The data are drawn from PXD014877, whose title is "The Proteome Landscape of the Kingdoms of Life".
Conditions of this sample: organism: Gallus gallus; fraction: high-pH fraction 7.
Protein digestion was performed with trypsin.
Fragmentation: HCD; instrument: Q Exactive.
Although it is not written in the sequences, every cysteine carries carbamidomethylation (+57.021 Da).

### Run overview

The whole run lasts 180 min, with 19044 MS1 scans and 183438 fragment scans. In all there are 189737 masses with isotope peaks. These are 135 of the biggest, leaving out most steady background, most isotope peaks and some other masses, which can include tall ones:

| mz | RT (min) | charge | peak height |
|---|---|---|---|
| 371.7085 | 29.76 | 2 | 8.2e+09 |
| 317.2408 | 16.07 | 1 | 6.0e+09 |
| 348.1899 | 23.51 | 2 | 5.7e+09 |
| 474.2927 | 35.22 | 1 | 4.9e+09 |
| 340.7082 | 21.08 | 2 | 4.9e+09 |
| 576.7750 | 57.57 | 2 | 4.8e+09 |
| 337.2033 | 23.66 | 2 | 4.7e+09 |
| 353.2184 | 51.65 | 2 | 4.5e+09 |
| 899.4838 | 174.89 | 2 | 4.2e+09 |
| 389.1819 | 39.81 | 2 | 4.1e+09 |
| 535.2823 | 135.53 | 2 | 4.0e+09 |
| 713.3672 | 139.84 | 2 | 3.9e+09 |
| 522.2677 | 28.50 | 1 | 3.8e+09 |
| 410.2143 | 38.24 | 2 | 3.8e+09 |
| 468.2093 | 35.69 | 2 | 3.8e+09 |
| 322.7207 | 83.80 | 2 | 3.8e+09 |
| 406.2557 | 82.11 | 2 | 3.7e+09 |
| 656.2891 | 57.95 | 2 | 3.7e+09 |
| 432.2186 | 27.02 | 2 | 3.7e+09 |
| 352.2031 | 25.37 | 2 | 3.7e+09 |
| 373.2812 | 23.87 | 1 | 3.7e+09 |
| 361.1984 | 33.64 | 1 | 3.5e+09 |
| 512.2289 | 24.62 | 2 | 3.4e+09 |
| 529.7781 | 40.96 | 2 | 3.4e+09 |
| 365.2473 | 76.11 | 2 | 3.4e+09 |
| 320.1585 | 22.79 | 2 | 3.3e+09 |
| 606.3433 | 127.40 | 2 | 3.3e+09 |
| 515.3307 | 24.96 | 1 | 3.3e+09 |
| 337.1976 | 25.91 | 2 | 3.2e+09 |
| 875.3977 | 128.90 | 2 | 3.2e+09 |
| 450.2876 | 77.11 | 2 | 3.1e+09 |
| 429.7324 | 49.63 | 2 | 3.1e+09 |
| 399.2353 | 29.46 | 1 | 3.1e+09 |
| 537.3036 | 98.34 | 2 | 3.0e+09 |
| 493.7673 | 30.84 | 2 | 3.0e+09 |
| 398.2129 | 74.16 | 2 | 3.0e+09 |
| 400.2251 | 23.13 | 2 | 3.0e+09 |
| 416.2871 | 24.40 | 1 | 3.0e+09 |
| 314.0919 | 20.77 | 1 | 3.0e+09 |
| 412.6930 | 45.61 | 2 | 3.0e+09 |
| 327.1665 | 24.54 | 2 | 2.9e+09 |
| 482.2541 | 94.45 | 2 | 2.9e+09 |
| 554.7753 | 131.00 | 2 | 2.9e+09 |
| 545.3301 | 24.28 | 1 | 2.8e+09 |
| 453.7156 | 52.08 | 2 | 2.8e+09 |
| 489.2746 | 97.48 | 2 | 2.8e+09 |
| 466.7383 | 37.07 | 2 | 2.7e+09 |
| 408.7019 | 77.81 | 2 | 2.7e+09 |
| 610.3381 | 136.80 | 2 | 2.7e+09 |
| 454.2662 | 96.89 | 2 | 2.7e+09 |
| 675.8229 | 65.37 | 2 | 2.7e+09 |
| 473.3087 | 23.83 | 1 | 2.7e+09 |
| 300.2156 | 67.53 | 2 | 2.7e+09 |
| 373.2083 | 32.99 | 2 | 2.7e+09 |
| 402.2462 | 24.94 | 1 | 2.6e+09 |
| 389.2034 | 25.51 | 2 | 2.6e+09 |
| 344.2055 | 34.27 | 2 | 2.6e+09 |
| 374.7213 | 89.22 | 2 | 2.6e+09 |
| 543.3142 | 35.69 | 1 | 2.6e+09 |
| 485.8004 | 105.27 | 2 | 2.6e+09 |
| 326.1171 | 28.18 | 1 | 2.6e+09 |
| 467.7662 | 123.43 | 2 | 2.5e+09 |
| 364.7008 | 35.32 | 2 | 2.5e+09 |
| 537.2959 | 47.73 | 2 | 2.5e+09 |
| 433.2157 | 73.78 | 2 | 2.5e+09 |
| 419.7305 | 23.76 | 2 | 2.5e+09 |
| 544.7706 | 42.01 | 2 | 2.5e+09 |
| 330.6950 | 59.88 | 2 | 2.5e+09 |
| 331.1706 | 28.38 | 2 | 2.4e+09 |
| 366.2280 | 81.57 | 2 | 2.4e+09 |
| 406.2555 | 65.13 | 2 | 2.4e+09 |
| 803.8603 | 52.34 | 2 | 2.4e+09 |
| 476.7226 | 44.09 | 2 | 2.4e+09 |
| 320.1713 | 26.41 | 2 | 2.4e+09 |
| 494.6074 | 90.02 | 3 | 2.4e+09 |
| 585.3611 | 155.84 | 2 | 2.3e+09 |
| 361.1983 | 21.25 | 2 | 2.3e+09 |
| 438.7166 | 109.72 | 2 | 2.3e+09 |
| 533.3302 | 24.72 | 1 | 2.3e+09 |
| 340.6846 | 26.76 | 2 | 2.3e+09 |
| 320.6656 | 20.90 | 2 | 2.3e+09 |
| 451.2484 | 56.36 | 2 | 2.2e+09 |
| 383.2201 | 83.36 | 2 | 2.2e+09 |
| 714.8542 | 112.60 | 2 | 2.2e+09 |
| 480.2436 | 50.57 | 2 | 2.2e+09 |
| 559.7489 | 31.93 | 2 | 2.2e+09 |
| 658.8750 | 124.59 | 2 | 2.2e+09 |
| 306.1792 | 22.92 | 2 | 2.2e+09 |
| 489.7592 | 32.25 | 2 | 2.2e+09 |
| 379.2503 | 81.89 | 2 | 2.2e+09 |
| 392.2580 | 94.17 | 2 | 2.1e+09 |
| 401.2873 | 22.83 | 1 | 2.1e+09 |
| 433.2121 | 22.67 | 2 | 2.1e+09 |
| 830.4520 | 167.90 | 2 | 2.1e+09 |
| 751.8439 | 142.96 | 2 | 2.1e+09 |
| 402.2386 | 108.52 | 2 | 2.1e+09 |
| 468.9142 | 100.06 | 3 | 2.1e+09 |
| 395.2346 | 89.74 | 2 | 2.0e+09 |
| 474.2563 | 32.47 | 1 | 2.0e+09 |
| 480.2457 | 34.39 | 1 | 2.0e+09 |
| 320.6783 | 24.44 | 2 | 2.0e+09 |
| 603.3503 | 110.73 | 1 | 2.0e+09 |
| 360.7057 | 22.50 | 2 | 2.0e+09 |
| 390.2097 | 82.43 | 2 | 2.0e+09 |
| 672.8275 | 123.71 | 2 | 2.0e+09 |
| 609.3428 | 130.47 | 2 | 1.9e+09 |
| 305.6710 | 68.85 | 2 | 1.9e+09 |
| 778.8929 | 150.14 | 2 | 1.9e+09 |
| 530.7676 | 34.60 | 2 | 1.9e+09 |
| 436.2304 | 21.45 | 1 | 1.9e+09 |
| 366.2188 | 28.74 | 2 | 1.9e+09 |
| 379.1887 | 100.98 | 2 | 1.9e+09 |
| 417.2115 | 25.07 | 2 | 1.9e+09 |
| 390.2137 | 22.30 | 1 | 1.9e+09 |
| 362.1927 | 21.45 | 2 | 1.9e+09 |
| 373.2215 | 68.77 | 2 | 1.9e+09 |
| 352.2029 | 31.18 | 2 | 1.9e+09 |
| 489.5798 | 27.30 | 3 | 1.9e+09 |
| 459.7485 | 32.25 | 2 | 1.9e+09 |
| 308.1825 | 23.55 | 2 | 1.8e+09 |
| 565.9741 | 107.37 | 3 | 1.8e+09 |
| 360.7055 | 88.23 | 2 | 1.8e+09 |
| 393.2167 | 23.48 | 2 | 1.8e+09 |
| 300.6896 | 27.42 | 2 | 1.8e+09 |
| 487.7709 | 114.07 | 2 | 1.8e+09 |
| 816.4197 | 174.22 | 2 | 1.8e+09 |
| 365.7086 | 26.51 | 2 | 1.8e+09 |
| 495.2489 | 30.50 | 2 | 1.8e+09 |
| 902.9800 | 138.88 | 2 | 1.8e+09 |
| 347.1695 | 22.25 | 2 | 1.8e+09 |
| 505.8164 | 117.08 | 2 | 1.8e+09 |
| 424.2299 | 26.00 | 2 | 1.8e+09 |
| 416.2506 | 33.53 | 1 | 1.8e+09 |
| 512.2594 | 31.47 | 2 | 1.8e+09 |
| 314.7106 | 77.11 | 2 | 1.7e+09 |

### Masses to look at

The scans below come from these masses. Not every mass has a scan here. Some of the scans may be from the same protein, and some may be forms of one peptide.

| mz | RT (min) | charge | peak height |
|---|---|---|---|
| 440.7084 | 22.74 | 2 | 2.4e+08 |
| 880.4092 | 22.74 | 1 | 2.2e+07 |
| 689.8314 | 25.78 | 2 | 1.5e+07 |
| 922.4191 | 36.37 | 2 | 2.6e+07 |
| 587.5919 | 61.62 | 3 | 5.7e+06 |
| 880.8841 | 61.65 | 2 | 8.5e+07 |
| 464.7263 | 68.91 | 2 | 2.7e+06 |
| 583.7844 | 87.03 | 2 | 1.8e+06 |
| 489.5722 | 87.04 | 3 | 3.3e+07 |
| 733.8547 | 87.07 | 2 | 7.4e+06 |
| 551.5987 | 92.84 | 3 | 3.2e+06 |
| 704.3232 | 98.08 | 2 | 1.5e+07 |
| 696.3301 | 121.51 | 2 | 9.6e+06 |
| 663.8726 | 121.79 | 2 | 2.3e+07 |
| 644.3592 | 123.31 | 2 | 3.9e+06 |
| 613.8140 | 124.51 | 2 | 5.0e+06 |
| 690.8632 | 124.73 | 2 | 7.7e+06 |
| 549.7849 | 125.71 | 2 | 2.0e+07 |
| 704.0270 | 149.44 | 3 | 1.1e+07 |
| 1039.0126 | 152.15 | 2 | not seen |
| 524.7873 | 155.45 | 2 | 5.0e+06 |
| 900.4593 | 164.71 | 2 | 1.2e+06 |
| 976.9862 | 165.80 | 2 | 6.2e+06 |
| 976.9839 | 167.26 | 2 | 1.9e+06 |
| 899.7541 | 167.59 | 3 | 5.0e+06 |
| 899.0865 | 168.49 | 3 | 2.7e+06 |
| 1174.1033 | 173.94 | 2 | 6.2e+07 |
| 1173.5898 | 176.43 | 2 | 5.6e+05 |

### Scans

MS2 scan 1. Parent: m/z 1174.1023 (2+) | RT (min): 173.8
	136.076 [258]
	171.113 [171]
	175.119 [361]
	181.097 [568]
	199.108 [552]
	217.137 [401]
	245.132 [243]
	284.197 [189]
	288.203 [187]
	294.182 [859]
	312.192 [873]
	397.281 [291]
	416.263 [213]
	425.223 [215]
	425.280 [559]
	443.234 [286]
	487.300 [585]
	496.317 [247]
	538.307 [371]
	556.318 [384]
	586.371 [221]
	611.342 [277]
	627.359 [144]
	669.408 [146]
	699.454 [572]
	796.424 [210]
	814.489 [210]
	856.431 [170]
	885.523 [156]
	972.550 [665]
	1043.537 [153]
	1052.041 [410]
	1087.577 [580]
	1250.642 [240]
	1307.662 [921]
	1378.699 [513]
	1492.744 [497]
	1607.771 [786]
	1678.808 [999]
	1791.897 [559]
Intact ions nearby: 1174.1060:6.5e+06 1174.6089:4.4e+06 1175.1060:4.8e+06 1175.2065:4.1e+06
Possible peptides:
  MIPTIIADNAGYDSADLVAQLR	low
  MLPTIIADNAGYDSADLVAQLR	low
The I/L forms fit the peaks equally well.
Protein: T-complex protein 1 subunit beta (CCT2, A0A8V0YCP2)
Peak identities (first sequence): y16 = 1678.808 | y12 = 1307.662 | internal IPT = 312.192 | internal IPT-H2O = 294.182 | y15 = 1607.771 | y9 = 972.550 | y4 = 487.300 | y10 = 1087.577 | y6 = 699.454 | internal PT-H2O = 181.097 | y17 = 1791.897 | internal IPTI = 425.280 | internal PT = 199.108 | y13 = 1378.699 | y14 = 1492.744 | y20(2+) = 1052.041 | a2 = 217.137 | b5 = 556.318 | b5-H2O = 538.307 | y1 = 175.119 | b4 = 443.234 | internal PTIIAD = 611.342 | Y immonium = 136.076 | internal PTIIA = 496.317 | b2 = 245.132 | y11 = 1250.642 | y5 = 586.371 | b4-H2O = 425.223 | y3 = 416.263 | internal LVA = 284.197 | y2 = 288.203 | internal VA = 171.113 | y8 = 885.523 | y20-NH3(2+) = 1043.537 | b6 = 669.408

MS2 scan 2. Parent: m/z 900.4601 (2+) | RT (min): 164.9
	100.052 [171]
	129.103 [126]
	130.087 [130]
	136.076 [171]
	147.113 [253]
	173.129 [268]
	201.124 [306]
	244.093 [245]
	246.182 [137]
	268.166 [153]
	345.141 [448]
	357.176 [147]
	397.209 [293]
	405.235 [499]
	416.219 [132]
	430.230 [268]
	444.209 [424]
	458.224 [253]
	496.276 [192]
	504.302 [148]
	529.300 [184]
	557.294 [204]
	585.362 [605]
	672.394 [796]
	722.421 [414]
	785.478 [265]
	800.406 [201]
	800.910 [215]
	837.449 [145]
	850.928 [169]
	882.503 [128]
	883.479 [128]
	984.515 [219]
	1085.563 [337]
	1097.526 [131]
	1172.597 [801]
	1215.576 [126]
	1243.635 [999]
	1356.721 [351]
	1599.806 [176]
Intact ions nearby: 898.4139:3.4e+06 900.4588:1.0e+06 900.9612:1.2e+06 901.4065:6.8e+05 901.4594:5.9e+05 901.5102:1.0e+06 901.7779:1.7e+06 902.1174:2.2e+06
Possible peptides:
  VTGGEIASTFDHPELVK	high
Protein: T-complex protein 1 subunit beta (CCT2, A0A8V0YCP2)
Peak identities: y11 = 1243.635 | y10 = 1172.597 | y5 = 585.362 | internal TGGE = 345.141 | b5 = 444.209 | y6 = 722.421 | y12 = 1356.721 | y9 = 1085.563 | b2 = 201.124 | a2 = 173.129 | y1 = 147.113 | internal GGE = 244.093 | y8 = 984.515 | y15(2+) iso1 = 800.910 | b6 = 557.294 | y15(2+) = 800.406 | a6 = 529.300 | y15 = 1599.806 | y16(2+) = 850.928 | internal GGEI = 357.176 | y7 = 837.449 | y2 = 246.182 | y1-NH3 = 130.087 | y1-H2O = 129.103 | b12 = 1215.576

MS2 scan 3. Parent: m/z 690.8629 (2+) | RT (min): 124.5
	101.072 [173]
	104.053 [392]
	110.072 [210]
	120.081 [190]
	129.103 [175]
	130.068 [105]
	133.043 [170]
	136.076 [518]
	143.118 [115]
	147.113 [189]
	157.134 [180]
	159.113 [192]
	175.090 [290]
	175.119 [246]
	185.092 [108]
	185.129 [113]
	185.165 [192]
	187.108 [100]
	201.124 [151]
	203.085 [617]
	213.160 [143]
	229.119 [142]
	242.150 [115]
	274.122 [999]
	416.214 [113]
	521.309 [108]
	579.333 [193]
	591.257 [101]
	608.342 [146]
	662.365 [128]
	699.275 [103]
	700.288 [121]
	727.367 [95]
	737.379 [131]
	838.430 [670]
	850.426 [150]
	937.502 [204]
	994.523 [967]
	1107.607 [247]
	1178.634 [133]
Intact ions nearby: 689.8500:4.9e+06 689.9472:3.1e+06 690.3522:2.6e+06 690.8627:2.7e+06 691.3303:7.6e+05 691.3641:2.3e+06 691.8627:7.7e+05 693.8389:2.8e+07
Possible peptides:
  MAALGVTESFQVK	high
Protein: T-complex protein 1 subunit beta (CCT2, A0A8V0YCP2)
Peak identities: b3 = 274.122 | y9 = 994.523 | y7 = 838.430 | b2 = 203.085 | M immonium = 104.053 | a2 = 175.090 | y10 = 1107.607 | y8 = 937.502 | F immonium = 120.081 | y1 = 147.113 | internal AL-CO = 157.134 | y1-H2O = 129.103 | Q immonium = 101.072 | internal VT = 201.124 | y5 = 608.342 | y11 = 1178.634 | y6 = 737.379 | internal ALG = 242.150 | internal AL = 185.129 | y4 = 521.309

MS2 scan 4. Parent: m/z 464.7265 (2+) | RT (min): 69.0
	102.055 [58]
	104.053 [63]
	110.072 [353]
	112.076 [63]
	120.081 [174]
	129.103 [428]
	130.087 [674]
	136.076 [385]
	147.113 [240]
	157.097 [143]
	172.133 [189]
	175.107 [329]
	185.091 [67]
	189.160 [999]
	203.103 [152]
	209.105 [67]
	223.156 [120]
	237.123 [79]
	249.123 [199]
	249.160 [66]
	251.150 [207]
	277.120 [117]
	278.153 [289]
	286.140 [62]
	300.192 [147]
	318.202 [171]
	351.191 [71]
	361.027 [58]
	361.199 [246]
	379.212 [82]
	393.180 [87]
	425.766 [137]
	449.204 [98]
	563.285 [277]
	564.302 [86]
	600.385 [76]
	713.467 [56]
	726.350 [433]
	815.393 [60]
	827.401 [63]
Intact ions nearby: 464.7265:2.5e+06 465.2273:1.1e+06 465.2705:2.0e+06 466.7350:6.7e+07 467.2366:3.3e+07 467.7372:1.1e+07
Possible peptides:
  TTYGLDMK	high
Protein: T-complex protein 1 subunit beta (CCT2, A0A8V0YCP2)
Peak identities: y1-NH3 = 130.087 | y6 = 726.350 | y1-H2O = 129.103 | Y immonium = 136.076 | a2 = 175.107 | y2 = 278.153 | y5 = 563.285 | y1 = 147.113 | b2 = 203.103 | internal YGLD = 449.204 | y3 = 393.180 | b2-H2O = 185.091 | M immonium = 104.053 | y7 = 827.401 | internal GLD = 286.140

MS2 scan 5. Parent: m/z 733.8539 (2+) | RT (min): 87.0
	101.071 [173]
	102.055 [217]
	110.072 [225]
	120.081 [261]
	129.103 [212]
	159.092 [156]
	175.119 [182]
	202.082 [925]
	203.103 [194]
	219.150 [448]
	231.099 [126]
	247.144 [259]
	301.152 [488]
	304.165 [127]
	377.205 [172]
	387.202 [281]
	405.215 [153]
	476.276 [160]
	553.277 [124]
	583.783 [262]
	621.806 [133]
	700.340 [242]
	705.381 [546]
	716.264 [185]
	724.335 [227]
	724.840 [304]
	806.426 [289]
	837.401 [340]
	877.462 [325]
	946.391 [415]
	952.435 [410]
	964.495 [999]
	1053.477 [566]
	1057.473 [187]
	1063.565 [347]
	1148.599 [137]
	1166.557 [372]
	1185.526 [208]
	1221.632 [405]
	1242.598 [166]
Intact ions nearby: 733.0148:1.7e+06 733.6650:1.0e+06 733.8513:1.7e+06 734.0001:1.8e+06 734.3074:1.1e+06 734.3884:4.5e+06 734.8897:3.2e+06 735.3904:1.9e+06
Possible peptides:
  SNVLTDHFQYSR	high
Protein: Solute carrier family 35 member E1 (SLC35E1, F1NE93)
Peak identities: b2 = 202.082 | y8 = 1053.477 | b3 = 301.152 | y7 = 952.435 | y9 = 1166.557 | y6 = 837.401 | y9(2+) = 583.783 | F immonium = 120.081 | y5 = 700.340 | H immonium = 110.072 | y1 = 175.119 | Q immonium = 101.071 | y4 = 553.277

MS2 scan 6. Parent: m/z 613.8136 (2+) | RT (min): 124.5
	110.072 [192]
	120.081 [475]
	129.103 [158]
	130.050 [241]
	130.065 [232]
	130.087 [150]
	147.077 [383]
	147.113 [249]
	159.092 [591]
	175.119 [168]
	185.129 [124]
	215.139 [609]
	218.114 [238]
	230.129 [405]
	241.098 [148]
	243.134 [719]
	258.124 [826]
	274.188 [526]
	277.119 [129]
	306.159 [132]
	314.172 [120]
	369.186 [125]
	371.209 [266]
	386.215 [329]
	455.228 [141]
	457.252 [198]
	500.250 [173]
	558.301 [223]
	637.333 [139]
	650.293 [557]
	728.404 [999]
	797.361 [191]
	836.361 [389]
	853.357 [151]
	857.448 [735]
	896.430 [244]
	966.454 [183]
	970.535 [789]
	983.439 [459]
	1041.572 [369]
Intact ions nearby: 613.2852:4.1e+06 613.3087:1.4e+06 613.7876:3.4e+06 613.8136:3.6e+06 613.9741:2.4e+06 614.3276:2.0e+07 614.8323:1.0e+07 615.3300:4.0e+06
Possible peptides:
  SLHDALCVLAQ	fairly high
Protein: T-complex protein 1 subunit beta (CCT2, A0A8V0YCP2)
Peak identities: y1 = 147.077 | b8 = 896.430 | y1-NH3 = 130.050 | y2 = 218.114 | H immonium = 110.072 | b7 = 797.361 | b6 = 637.333 | y3-NH3 = 314.172

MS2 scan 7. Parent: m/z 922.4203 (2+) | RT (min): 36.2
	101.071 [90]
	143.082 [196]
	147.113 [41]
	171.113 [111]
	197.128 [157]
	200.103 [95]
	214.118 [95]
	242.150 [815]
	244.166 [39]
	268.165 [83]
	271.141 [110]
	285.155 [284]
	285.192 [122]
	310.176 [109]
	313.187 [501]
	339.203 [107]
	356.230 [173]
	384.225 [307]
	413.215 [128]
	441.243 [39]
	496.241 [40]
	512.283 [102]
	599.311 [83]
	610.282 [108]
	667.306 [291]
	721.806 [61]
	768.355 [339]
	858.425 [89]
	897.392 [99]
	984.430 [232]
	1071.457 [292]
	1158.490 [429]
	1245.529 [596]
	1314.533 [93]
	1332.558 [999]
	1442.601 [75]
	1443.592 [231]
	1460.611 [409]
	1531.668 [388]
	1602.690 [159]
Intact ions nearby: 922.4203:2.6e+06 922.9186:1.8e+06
Possible peptides:
  AAVAAQSSSSSETGGGGEYK	high
Protein: RNA-binding protein 15 (RBM15, A0A8V1ABA2)
Peak identities: y14 = 1332.558 | b3 = 242.150 | y13 = 1245.529 | b4 = 313.187 | y12 = 1158.490 | y15 = 1460.611 | y16 = 1531.668 | y8 = 768.355 | b5 = 384.225 | y11 = 1071.457 | y7 = 667.306 | y10 = 984.430 | y15-NH3 = 1443.592 | b2 = 143.082 | a5 = 356.230 | y17 = 1602.690 | a4 = 285.192 | internal AV = 171.113 | internal AAQ = 271.141 | y2 = 310.176 | y6 = 610.282 | b6 = 512.283 | y9 = 897.392 | internal AQ = 200.103 | y14-H2O = 1314.533 | Q immonium = 101.071 | b7 = 599.311 | y15-H2O = 1442.601 | y15-H2O(2+) = 721.806 | y1 = 147.113 | y4 = 496.241

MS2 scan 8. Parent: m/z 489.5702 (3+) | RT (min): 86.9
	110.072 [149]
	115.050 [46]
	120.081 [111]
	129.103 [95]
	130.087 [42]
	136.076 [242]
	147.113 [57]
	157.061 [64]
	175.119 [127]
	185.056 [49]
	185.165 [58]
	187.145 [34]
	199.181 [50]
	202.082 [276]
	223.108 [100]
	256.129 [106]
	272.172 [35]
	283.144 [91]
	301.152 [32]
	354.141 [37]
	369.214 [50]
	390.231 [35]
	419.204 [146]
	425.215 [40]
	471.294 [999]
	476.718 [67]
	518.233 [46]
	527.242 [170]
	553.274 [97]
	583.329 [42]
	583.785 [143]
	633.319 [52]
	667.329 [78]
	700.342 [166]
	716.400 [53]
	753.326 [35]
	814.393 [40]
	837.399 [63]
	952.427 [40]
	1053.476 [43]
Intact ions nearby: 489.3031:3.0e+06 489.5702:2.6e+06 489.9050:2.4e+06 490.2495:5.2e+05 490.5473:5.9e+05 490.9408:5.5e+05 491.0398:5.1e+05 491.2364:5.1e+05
Same neutral mass as scan 5, in a different charge state and at about the same time. The peaks in common include scan 5's b3, y1, y4, y5, y6, y7, y8 and y9(2+).
Possible peptides:
  SNVLTDHFQYSR	high
Protein: Solute carrier family 35 member E1 (SLC35E1, F1NE93)
Peak identities: b2 = 202.082 | Y immonium = 136.076 | y8(2+) = 527.242 | y5 = 700.342 | H immonium = 110.072 | y6(2+) = 419.204 | y9(2+) = 583.785 | y1 = 175.119 | F immonium = 120.081 | y4 = 553.274 | b3-H2O = 283.144 | y7(2+) = 476.718 | y6 = 837.399 | y10(2+) = 633.319 | b2-NH3 = 185.056 | y8-H2O(2+) = 518.233 | y8 = 1053.476 | y3 = 425.215 | y7 = 952.427 | internal TDH = 354.141 | b3 = 301.152

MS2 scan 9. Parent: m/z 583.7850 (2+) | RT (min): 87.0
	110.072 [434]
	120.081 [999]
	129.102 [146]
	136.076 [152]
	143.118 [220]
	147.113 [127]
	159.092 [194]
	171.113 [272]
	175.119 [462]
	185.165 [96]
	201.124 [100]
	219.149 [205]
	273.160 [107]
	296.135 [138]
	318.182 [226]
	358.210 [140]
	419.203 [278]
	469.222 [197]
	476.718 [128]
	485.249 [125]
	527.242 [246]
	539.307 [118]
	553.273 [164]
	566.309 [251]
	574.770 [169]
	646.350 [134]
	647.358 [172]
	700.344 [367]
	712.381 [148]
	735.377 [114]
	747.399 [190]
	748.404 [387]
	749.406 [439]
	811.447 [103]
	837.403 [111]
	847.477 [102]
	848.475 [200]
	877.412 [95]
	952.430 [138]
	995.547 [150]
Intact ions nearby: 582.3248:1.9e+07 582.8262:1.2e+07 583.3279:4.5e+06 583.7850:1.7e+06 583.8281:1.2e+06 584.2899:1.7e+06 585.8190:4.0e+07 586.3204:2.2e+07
Compared with scan 8, this peptide measures about 300.13 Da lighter. The two peak together, so the shorter may have broken off the longer in the ion source. Recurring here: scan 8's y1, y4, y5, y6, y6(2+), y7, y7(2+) and y8(2+).
Possible peptides:
  LTDHFQYSR	high
Protein: Solute carrier family 35 member E1 (SLC35E1, F1NE93)
Peak identities: F immonium = 120.081 | y1 = 175.119 | H immonium = 110.072 | y5 = 700.344 | y6(2+) = 419.203 | y8(2+) = 527.242 | y4 = 553.273 | Y immonium = 136.076 | y7 = 952.430 | y7(2+) = 476.718 | y6 = 837.403

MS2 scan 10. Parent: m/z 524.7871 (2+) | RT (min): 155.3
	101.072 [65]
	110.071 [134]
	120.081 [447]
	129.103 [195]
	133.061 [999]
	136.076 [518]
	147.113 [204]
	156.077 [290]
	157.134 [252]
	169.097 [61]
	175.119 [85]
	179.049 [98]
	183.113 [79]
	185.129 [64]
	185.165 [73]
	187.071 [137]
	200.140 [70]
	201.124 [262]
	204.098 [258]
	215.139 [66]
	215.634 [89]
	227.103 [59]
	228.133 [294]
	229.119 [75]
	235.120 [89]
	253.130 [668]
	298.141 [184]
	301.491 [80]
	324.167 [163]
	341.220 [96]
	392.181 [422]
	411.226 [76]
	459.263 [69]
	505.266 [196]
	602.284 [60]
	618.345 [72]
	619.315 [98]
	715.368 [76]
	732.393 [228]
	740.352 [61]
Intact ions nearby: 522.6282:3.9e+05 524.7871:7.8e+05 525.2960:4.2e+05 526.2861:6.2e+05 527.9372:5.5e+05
Possible peptides:
  IDYILNLAN	high
Protein: Guanine nucleotide-binding protein G(s) subunit alpha (GNASXL, A0A3Q2TWD9)
Peak identities: y1 = 133.061 | Y immonium = 136.076 | b3 = 392.181 | internal LN = 228.133 | a2 = 201.124 | y2 = 204.098 | internal LA-CO = 157.134 | b6 = 732.393 | b4 = 505.266 | y2-NH3 = 187.071 | internal ILN = 341.220 | b6-NH3 = 715.368 | b2 = 229.119 | b5 = 618.345 | internal LN-CO = 200.140 | internal LA = 185.129

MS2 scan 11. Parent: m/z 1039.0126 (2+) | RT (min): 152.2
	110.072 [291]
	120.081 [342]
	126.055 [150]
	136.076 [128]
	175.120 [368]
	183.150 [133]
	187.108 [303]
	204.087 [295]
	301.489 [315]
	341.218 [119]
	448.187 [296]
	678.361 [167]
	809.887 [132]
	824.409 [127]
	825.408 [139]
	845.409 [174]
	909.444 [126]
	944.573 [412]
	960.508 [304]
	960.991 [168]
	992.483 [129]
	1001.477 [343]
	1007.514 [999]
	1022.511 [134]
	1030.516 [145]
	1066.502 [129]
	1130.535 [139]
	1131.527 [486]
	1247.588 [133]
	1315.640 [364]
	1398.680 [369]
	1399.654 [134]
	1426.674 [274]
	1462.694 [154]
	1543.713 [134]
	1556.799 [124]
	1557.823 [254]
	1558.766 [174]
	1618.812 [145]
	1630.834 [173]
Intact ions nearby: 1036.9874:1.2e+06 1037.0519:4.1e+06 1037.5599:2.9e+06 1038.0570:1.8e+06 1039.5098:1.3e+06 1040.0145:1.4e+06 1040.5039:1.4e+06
Possible peptides:
  LFGAAGVM(ox)AIEHADFAGVER	low
Protein: T-complex protein 1 subunit beta (CCT2, A0A8V0YCP2), if the peptide is right
Peak identities: y1 = 175.120 | y9 = 1001.477 | F immonium = 120.081 | H immonium = 110.072 | y6 = 678.361 | precursor-NH3(2+) = 1030.516 | y10 = 1130.535 | b14 = 1399.654 | y14-NH3 = 1543.713

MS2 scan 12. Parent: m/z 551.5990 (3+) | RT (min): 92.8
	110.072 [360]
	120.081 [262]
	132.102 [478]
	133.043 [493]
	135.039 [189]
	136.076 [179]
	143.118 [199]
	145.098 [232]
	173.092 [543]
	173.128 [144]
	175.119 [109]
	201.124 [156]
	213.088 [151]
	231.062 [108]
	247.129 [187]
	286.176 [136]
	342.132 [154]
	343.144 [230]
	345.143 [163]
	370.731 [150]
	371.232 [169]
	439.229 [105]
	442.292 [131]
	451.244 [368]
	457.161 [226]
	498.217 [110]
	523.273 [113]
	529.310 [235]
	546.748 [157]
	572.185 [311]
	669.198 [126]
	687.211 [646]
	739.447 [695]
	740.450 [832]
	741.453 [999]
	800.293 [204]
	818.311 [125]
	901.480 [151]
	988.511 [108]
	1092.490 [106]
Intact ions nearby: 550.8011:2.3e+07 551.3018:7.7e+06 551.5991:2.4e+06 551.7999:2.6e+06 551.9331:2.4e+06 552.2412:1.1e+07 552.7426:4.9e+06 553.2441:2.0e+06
Possible peptides:
  GLTAFAPHGDYQYGR	low
Protein: Solute carrier family 35 member E1 (SLC35E1, F1NE93), if the peptide is right
Peak identities: H immonium = 110.072 | F immonium = 120.081 | a2 = 143.118 | Y immonium = 136.076 | y9(2+) = 546.748 | y8(2+) = 498.217 | y1 = 175.119 | y9 = 1092.490

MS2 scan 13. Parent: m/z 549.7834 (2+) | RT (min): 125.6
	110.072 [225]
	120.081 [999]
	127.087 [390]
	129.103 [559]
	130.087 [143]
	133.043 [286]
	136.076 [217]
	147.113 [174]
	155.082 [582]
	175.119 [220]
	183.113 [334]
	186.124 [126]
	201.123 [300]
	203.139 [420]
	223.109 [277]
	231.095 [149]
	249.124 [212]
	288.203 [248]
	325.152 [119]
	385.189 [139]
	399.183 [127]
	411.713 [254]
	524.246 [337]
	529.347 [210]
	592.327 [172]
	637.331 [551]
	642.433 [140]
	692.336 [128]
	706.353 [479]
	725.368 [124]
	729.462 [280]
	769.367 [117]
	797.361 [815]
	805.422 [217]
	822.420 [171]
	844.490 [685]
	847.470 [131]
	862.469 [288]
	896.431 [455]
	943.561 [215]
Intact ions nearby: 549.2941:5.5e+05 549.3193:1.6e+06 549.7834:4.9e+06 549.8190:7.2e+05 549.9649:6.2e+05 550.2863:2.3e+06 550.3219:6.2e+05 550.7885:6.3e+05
Relative to scan 6, the neutral mass is about 128.06 Da lighter. Shared peaks include that scan's b6, b7 and b8.
Possible peptides:
  SLHDALCVLA	high
Protein: T-complex protein 1 subunit beta (CCT2, A0A8V0YCP2)
Peak identities: b7 = 797.361 | b6 = 637.331 | b8 = 896.431 | y2 = 203.139 | b5 = 524.246 | b2-H2O = 183.113 | b2 = 201.123 | C(cam) immonium = 133.043 | H immonium = 110.072 | b7(2+) = 399.183 | a7 = 769.367

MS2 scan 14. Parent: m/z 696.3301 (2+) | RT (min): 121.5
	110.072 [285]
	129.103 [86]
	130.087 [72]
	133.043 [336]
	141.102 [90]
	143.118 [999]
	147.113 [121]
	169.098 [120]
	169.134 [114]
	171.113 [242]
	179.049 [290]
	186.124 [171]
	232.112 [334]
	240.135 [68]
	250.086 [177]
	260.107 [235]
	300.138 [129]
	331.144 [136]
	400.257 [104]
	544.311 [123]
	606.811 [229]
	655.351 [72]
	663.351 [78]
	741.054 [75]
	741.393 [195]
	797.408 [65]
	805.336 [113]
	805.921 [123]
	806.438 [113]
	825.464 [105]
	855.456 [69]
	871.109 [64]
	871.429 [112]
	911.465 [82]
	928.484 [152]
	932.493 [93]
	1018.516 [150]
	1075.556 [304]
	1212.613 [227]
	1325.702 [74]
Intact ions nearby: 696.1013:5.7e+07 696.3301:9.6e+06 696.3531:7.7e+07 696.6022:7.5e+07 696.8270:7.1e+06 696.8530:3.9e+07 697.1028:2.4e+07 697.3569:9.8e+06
Possible peptides:
  LIHFSGVAMGEAC	medium
Protein: T-complex protein 1 subunit beta (CCT2, A0A8V0YCP2), if the peptide is right
Peak identities: C(cam) immonium = 133.043 | y1 = 179.049 | H immonium = 110.072 | y2 = 250.086 | b8 = 825.464 | b6 = 655.351

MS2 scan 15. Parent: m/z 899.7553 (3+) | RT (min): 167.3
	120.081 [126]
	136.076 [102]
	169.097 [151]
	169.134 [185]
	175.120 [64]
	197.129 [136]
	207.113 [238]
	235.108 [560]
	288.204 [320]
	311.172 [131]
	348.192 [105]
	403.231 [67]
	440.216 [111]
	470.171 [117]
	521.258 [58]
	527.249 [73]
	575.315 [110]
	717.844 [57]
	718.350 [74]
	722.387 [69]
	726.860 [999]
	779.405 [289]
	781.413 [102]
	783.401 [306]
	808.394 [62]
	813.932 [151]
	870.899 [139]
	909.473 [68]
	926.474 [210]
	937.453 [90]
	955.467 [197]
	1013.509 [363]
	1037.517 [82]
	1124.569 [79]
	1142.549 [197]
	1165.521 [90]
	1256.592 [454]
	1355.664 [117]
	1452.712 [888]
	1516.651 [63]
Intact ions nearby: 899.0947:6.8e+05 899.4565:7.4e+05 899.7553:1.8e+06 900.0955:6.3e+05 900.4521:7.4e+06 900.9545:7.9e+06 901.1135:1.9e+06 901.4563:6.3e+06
Possible peptides:
  ENSGVLHAFPPCDFSQQFLDSTAK isolated at M+2	fairly high
Protein: RNA-binding protein 15 (RBM15, A0A8V1ABA2)
Peak identities: b9 = 955.467 | y15(2+) = 870.899 | F immonium = 120.081 | y7 = 781.413 | b9-H2O = 937.453 | y9 = 1037.517 | y10 = 1124.569 | y8 = 909.473 | b8 = 808.394 | y5 = 521.258

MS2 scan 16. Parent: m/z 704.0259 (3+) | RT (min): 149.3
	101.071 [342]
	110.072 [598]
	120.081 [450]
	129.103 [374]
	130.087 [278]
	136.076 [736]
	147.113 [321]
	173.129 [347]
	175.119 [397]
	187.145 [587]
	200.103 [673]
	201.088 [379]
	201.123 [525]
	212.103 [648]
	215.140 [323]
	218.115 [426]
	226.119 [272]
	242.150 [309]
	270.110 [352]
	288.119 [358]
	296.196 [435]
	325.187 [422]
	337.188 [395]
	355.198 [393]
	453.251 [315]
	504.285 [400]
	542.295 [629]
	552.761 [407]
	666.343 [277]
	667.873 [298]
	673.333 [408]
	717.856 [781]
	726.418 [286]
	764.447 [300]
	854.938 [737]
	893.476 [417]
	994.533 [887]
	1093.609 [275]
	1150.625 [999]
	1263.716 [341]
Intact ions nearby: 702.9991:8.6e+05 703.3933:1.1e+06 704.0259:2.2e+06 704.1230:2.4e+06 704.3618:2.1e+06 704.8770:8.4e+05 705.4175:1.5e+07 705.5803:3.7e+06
Possible peptides:
  EGTIGDMAALGVTESFQVKR isolated at M+1	high
Protein: T-complex protein 1 subunit beta (CCT2, A0A8V0YCP2)
Peak identities: y10 = 1150.625 | y8 = 994.533 | y16(2+) = 854.938 | F immonium = 120.081 | y7 = 893.476 | y1 = 175.119 | b3 = 288.119 | b3-H2O = 270.110 | Q immonium = 101.071 | y11 = 1263.716 | internal ALG = 242.150 | y6 = 764.447 | y12(2+) = 667.873 | y9 = 1093.609

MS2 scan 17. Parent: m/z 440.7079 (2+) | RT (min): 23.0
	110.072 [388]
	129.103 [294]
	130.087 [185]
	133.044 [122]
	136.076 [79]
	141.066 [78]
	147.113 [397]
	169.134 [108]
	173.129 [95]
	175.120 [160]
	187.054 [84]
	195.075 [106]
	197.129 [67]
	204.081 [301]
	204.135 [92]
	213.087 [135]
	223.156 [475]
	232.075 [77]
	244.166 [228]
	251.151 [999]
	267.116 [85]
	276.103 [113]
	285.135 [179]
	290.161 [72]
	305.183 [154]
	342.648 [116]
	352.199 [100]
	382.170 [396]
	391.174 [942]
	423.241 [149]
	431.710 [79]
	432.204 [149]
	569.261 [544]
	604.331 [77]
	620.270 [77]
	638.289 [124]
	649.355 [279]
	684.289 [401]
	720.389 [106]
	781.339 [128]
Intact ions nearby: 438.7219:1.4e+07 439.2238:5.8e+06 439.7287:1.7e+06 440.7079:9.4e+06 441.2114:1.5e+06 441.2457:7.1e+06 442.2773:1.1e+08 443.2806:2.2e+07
Possible peptides:
  VPDHRPC	high
Protein: T-complex protein 1 subunit beta (CCT2, A0A8V0YCP2)
Peak identities: y6(2+) = 391.174 | y4 = 569.261 | y5 = 684.289 | y6-H2O(2+) = 382.170 | H immonium = 110.072 | y4(2+) = 285.135 | y3 = 432.204 | internal PD = 213.087 | y6 = 781.339 | C(cam) immonium = 133.044 | y5(2+) = 342.648 | y2 = 276.103 | a2 = 169.134 | b2 = 197.129

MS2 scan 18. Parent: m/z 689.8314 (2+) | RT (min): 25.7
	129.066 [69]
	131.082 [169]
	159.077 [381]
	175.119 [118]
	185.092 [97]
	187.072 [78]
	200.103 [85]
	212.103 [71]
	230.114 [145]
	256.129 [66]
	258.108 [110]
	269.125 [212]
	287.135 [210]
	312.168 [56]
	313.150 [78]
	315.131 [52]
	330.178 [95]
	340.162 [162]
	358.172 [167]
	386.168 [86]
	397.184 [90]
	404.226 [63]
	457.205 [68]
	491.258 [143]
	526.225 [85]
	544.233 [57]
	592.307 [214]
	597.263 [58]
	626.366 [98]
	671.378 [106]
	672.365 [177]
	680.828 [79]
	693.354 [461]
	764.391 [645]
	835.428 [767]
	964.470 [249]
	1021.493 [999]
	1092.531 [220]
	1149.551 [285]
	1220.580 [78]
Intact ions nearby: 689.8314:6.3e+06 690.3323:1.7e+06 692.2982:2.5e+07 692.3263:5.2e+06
Possible peptides:
  SAAGAGEAATTSTQR	high
Protein: RNA-binding protein 15 (RBM15, A0A8V1ABA2)
Peak identities: y10 = 1021.493 | y8 = 835.428 | y7 = 764.391 | y6 = 693.354 | b2 = 159.077 | y12 = 1149.551 | y9 = 964.470 | y11 = 1092.531 | y5 = 592.307 | b4-H2O = 269.125 | b4 = 287.135 | a2 = 131.082 | b5 = 358.172 | b5-H2O = 340.162 | b3 = 230.114 | y4 = 491.258 | y1 = 175.119 | internal AGE = 258.108 | a5 = 330.178 | b6-H2O = 397.184 | internal AAG = 200.103 | b7-H2O = 526.225 | precursor-H2O(2+) = 680.828 | y13 = 1220.580 | internal GE = 187.072 | b3-H2O = 212.103 | internal AG = 129.066 | y3 = 404.226 | b8-H2O = 597.263 | b7 = 544.233 | internal GAGE = 315.131

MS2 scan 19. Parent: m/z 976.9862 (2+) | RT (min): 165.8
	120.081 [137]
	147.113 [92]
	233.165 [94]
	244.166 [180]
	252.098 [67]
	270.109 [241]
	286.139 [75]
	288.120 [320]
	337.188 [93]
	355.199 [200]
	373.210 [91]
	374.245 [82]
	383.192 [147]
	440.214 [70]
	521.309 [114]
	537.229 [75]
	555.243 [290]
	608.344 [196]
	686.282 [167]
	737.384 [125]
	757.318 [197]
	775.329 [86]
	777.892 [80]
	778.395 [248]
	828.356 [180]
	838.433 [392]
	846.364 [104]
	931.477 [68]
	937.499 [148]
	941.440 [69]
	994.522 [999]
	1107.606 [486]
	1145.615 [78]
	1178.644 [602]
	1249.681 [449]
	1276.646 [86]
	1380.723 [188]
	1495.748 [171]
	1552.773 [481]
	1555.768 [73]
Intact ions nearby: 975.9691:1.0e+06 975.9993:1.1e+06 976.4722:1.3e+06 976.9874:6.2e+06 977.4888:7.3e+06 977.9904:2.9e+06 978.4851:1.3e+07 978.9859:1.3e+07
Compared with scan 3, the neutral mass is about 572.25 Da heavier. Recurring here: scan 3's y4, y5, y6, y7, y8, y9, y10 and y11. Moved by the same mass: that scan's b2 to 775.329 (b8 here), b3 to 846.364 (b9 here).
Possible peptides:
  EGTIGDMAALGVTESFQVK	high
Protein: T-complex protein 1 subunit beta (CCT2, A0A8V0YCP2)
Peak identities: y9 = 994.522 | y11 = 1178.644 | y10 = 1107.606 | y15 = 1552.773 | y12 = 1249.681 | y7 = 838.433 | b3 = 288.120 | b6-H2O = 555.243 | b3-H2O = 270.109 | b8-H2O = 757.318 | y5 = 608.344 | y13 = 1380.723 | b9-H2O = 828.356 | y14 = 1495.748 | b7-H2O = 686.282 | y8 = 937.499 | b4-H2O = 383.192 | F immonium = 120.081 | y6 = 737.384 | y4 = 521.309 | b9 = 846.364 | y1 = 147.113 | b8 = 775.329 | y3 = 374.245 | internal IGD = 286.139 | b5-H2O = 440.214 | b10-H2O = 941.440

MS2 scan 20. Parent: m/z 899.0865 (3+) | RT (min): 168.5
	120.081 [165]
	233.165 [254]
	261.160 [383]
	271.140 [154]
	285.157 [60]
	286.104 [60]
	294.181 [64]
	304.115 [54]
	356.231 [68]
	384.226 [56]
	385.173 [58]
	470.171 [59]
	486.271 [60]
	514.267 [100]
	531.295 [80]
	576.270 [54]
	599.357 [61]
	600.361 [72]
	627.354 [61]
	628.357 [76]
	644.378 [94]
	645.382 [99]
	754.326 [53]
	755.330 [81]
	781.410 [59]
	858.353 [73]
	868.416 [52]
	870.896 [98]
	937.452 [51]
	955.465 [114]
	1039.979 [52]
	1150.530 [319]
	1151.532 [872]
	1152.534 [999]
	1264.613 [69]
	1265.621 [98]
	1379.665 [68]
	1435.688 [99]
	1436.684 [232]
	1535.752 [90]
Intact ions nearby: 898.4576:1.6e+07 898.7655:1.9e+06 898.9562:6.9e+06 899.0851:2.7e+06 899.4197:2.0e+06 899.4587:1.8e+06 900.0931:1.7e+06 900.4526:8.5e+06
Possible peptides:
  ENSGVLHAFPPCDFSQQFLDSTAK	low
Protein: RNA-binding protein 15 (RBM15, A0A8V1ABA2), if the peptide is right
Peak identities: F immonium = 120.081 | b9 = 955.465 | y15(2+) = 870.896 | y7 = 781.410 | y18-NH3(2+) = 1039.979 | b9-H2O = 937.452

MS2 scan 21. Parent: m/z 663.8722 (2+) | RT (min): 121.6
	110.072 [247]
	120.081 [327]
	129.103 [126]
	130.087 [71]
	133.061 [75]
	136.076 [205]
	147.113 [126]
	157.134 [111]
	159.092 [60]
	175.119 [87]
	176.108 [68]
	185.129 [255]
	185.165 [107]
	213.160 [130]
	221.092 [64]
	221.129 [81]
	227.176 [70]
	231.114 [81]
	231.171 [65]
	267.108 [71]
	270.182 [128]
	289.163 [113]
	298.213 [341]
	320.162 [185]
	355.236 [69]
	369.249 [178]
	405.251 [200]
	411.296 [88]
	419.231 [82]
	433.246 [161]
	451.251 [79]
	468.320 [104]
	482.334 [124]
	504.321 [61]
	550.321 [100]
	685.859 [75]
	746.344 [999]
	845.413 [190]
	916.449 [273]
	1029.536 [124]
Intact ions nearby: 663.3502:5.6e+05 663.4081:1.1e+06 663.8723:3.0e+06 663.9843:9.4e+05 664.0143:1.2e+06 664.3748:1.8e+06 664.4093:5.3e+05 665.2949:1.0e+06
Possible peptides:
  AILLAVPGTSDNR	high
Protein: RNA-binding protein 15 (RBM15, A0A8V1ABA2)
Peak identities: y7 = 746.344 | b3 = 298.213 | y9 = 916.449 | b2 = 185.129 | y8 = 845.413 | b5 = 482.334 | y10 = 1029.536 | y2 = 289.163 | a2 = 157.134 | b4 = 411.296 | y1 = 175.119 | internal IL = 227.176

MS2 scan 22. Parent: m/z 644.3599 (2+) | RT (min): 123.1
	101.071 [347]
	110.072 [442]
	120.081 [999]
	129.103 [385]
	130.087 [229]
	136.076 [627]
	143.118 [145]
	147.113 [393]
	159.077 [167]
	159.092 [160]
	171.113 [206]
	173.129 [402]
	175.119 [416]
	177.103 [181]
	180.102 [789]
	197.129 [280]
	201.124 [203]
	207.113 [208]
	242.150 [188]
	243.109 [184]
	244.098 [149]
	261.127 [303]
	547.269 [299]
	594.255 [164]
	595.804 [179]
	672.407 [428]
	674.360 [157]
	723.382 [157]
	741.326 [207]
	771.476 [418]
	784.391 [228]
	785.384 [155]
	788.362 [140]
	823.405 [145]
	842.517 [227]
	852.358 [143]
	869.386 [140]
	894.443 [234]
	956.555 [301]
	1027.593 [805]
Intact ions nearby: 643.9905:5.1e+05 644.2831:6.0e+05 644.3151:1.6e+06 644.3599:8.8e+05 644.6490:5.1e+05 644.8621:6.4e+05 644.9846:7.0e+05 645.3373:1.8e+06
Possible peptides:
  LM(ox)ANAVAELAIR	high
Protein: T-complex protein 1 subunit beta (CCT2, A0A8V0YCP2)
Peak identities: y10 = 1027.593 | y6 = 672.407 | y7 = 771.476 | y1 = 175.119 | b2 = 261.127 | y9 = 956.555 | b2-CH4SO = 197.129 | y8 = 842.517 | internal AVA = 242.150

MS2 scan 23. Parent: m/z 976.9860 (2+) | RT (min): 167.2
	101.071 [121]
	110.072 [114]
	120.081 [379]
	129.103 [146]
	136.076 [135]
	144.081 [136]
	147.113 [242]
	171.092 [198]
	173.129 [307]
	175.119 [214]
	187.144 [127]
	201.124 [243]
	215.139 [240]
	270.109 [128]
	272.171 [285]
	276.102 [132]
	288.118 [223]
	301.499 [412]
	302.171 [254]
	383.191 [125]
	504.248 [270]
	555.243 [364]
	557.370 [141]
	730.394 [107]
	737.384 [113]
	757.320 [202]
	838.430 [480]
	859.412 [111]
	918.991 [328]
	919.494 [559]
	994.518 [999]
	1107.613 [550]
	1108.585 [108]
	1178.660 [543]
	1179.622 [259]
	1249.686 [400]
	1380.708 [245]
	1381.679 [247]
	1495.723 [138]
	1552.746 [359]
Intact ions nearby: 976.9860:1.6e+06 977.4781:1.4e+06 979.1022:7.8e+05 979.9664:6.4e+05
The same precursor as scan 19. The peaks in common include that scan's y7, y9, y10, y11, y12, y13, y14 and y15.
Possible peptides:
  EGTIGDMAALGVTESFQVK	high
Protein: T-complex protein 1 subunit beta (CCT2, A0A8V0YCP2)
Peak identities: y9 = 994.518 | y8-H2O = 919.494 | y10 = 1107.613 | y11 = 1178.660 | y7 = 838.430 | y12 = 1249.686 | F immonium = 120.081 | b6-H2O = 555.243 | y15 = 1552.746 | internal VT-CO = 173.129 | y13 = 1380.708 | internal VT = 201.124 | y1 = 147.113 | internal TI = 215.139 | b3 = 288.118 | b8-H2O = 757.320 | y1-H2O = 129.103 | y14 = 1495.723 | b3-H2O = 270.109 | internal TI-CO = 187.144 | b4-H2O = 383.191 | Q immonium = 101.071 | y6 = 737.384

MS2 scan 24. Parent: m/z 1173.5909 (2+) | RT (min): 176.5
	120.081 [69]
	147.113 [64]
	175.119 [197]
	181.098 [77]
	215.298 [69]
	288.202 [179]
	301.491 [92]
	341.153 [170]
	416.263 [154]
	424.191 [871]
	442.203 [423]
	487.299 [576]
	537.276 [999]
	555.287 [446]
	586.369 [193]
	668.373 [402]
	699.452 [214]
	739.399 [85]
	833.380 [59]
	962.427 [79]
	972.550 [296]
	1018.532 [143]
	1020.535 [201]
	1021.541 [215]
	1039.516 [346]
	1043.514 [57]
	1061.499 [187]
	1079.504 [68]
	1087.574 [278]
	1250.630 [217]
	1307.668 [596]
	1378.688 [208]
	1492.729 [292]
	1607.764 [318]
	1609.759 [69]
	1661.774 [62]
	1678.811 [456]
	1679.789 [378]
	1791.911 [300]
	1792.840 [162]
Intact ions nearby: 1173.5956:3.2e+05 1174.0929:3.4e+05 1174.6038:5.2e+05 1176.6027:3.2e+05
Possible peptides: no peptide assigned

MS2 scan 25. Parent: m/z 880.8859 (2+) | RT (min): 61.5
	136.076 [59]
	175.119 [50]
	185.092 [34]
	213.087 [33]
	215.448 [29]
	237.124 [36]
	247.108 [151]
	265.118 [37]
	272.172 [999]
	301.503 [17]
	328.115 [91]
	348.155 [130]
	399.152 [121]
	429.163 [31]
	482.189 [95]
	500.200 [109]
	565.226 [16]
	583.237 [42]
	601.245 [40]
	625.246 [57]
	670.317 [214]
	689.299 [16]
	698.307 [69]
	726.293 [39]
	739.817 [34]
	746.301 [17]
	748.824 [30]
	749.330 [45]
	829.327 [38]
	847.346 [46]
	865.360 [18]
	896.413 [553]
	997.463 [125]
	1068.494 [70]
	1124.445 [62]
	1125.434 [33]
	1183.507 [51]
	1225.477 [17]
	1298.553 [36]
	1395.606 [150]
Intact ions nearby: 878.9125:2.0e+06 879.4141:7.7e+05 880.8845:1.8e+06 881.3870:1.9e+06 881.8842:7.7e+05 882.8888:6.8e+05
Possible peptides:
  YTTPDDATPEPGEDPR	high
Protein: Guanine nucleotide-binding protein G(s) subunit alpha (GNASXL, A0A3Q2TWD9)
Peak identities: y2 = 272.172 | y8 = 896.413 | y6 = 670.317 | b2-H2O = 247.108 | y13 = 1395.606 | b3-H2O = 348.155 | y9 = 997.463 | internal PDDA = 399.152 | internal PDDAT = 500.200 | internal PDD = 328.115 | y10 = 1068.494 | y13(2+) = 698.307 | Y immonium = 136.076 | internal PEPGED = 625.246 | y1 = 175.119 | b8-H2O = 847.346 | y14(2+) iso1 = 749.330 | b2 = 265.118 | a2 = 237.124 | y12 = 1298.553 | internal PD-CO = 185.092 | internal PD = 213.087 | internal TPDD = 429.163 | y14(2+) = 748.824 | b8 = 865.360 | b7-H2O = 746.301 | y13-H2O(2+) = 689.299

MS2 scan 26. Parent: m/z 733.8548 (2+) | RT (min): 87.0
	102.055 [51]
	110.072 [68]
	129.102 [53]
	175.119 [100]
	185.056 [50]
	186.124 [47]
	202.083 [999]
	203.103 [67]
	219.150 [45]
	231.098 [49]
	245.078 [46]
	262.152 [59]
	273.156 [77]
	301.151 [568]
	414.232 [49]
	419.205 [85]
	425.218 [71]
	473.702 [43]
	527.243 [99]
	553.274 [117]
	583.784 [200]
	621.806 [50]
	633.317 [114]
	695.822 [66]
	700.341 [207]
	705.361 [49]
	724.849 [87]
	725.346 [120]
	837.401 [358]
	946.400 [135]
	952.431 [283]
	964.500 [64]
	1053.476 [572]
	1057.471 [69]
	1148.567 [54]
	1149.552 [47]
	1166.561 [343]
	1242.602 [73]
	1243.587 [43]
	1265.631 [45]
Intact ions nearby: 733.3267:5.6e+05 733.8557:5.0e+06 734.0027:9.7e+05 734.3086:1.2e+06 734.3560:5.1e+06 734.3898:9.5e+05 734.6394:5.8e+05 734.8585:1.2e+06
The same precursor as scan 5 and at about the same time. Recurring here: that scan's y1, y4, y5, y6, y7, y8, y9 and y9(2+).
Possible peptides:
  SNVLTDHFQYSR	high
Protein: Solute carrier family 35 member E1 (SLC35E1, F1NE93)
Peak identities: b2 = 202.083 | y8 = 1053.476 | b3 = 301.151 | y6 = 837.401 | y9 = 1166.561 | y7 = 952.431 | y5 = 700.341 | y9(2+) = 583.784 | precursor-NH3(2+) = 725.346 | y4 = 553.274 | y10(2+) = 633.317 | y1 = 175.119 | y8(2+) = 527.243 | precursor-H2O(2+) = 724.849 | y6(2+) = 419.205 | a3 = 273.156 | y3 = 425.218 | H immonium = 110.072 | y2 = 262.152 | b2-NH3 = 185.056 | b4 = 414.232 | y10 = 1265.631

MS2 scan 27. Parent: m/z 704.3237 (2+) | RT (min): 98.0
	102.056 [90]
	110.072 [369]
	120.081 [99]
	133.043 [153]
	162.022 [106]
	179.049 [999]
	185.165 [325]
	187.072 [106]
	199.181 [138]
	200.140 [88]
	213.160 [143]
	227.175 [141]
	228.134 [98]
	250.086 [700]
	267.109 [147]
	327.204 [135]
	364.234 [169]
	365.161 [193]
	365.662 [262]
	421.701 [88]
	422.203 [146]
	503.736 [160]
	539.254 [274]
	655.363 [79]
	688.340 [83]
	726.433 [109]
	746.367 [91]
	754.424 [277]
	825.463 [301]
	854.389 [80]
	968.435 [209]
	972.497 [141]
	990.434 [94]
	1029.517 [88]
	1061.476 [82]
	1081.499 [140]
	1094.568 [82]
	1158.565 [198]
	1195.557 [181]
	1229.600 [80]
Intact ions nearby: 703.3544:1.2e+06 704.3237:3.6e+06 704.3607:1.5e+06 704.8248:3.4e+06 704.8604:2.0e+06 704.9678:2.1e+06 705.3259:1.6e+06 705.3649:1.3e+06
Possible peptides:
  LIHFSGVAM(ox)GEAC	high
Protein: T-complex protein 1 subunit beta (CCT2, A0A8V0YCP2)
Peak identities: y1 = 179.049 | y2 = 250.086 | H immonium = 110.072 | b8 = 825.463 | b7 = 754.424 | b11 = 1158.565 | b3 = 364.234 | C(cam) immonium = 133.043 | b2 = 227.175 | b9 = 972.497 | a2 = 199.181 | a7 = 726.433 | internal GE = 187.072 | F immonium = 120.081 | internal GVA = 228.134 | E immonium = 102.056 | b10 = 1029.517 | b11-CH4SO = 1094.568 | b12 = 1229.600 | b6 = 655.363

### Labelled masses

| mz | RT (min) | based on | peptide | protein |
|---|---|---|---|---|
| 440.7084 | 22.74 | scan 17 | VPDHRPC | CCT2 |
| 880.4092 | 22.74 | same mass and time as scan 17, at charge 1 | VPDHRPC | CCT2 |
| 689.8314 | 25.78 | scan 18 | SAAGAGEAATTSTQR | RBM15 |
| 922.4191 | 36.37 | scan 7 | AAVAAQSSSSSETGGGGEYK | RBM15 |
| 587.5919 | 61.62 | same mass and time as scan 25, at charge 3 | YTTPDDATPEPGEDPR | GNASXL |
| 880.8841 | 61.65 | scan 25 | YTTPDDATPEPGEDPR | GNASXL |
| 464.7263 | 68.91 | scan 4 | TTYGLDMK | CCT2 |
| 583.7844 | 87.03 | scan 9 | LTDHFQYSR | SLC35E1 |
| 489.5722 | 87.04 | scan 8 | SNVLTDHFQYSR | SLC35E1 |
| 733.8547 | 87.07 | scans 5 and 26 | SNVLTDHFQYSR | SLC35E1 |
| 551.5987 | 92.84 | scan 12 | GLTAFAPHGDYQYGR (only a guess) | SLC35E1, if the peptide is right |
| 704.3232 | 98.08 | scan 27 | LIHFSGVAM(ox)GEAC | CCT2 |
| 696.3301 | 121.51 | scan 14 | LIHFSGVAMGEAC (uncertain) | CCT2, if the peptide is right |
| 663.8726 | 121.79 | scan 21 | AILLAVPGTSDNR | RBM15 |
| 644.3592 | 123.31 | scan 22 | LM(ox)ANAVAELAIR | CCT2 |
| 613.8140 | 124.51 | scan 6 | SLHDALCVLAQ | CCT2 |
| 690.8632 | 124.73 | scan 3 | MAALGVTESFQVK | CCT2 |
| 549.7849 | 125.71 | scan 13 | SLHDALCVLA | CCT2 |
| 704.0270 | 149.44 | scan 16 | EGTIGDMAALGVTESFQVKR isolated at M+1 | CCT2 |
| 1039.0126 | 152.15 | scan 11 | LFGAAGVM(ox)AIEHADFAGVER (uncertain) | CCT2, if the peptide is right |
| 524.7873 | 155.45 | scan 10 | IDYILNLAN | GNASXL |
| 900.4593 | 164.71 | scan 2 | VTGGEIASTFDHPELVK | CCT2 |
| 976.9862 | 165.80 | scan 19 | EGTIGDMAALGVTESFQVK | CCT2 |
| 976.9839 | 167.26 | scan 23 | EGTIGDMAALGVTESFQVK | CCT2 |
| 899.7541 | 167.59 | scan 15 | ENSGVLHAFPPCDFSQQFLDSTAK isolated at M+2 | RBM15 |
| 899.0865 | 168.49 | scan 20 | ENSGVLHAFPPCDFSQQFLDSTAK (uncertain) | RBM15, if the peptide is right |
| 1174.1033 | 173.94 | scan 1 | MIPTIIADNAGYDSADLVAQLR (I or L uncertain) | CCT2 |
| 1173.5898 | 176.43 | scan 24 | not assigned | - |

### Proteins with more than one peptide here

- Scans 1, 2, 3, 4, 6, 13, 16, 17, 19, 22, 23 and 27: 11 peptides of T-complex protein 1 subunit beta (CCT2, A0A8V0YCP2). These scans cover residues 338-354, 371-383, 401-411, 428-439, 457-478, 486-513 and 541-547 of its 547 residues. Scans 11 and 14 may belong here too.
- Scans 5, 8, 9 and 26: 2 peptides of Solute carrier family 35 member E1 (SLC35E1, F1NE93). These scans cover residues 381-392 of its 406 residues. Scan 12 may belong here too.
- Scans 7, 15, 18 and 21: 4 peptides of RNA-binding protein 15 (RBM15, A0A8V1ABA2). These scans cover residues 122-141, 857-884 and 913-936 of its 955 residues. Scan 20 may belong here too.
- Scans 10 and 25: 2 peptides of Guanine nucleotide-binding protein G(s) subunit alpha (GNASXL, A0A3Q2TWD9). These scans cover residues 151-159 and 341-356 of its 417 residues.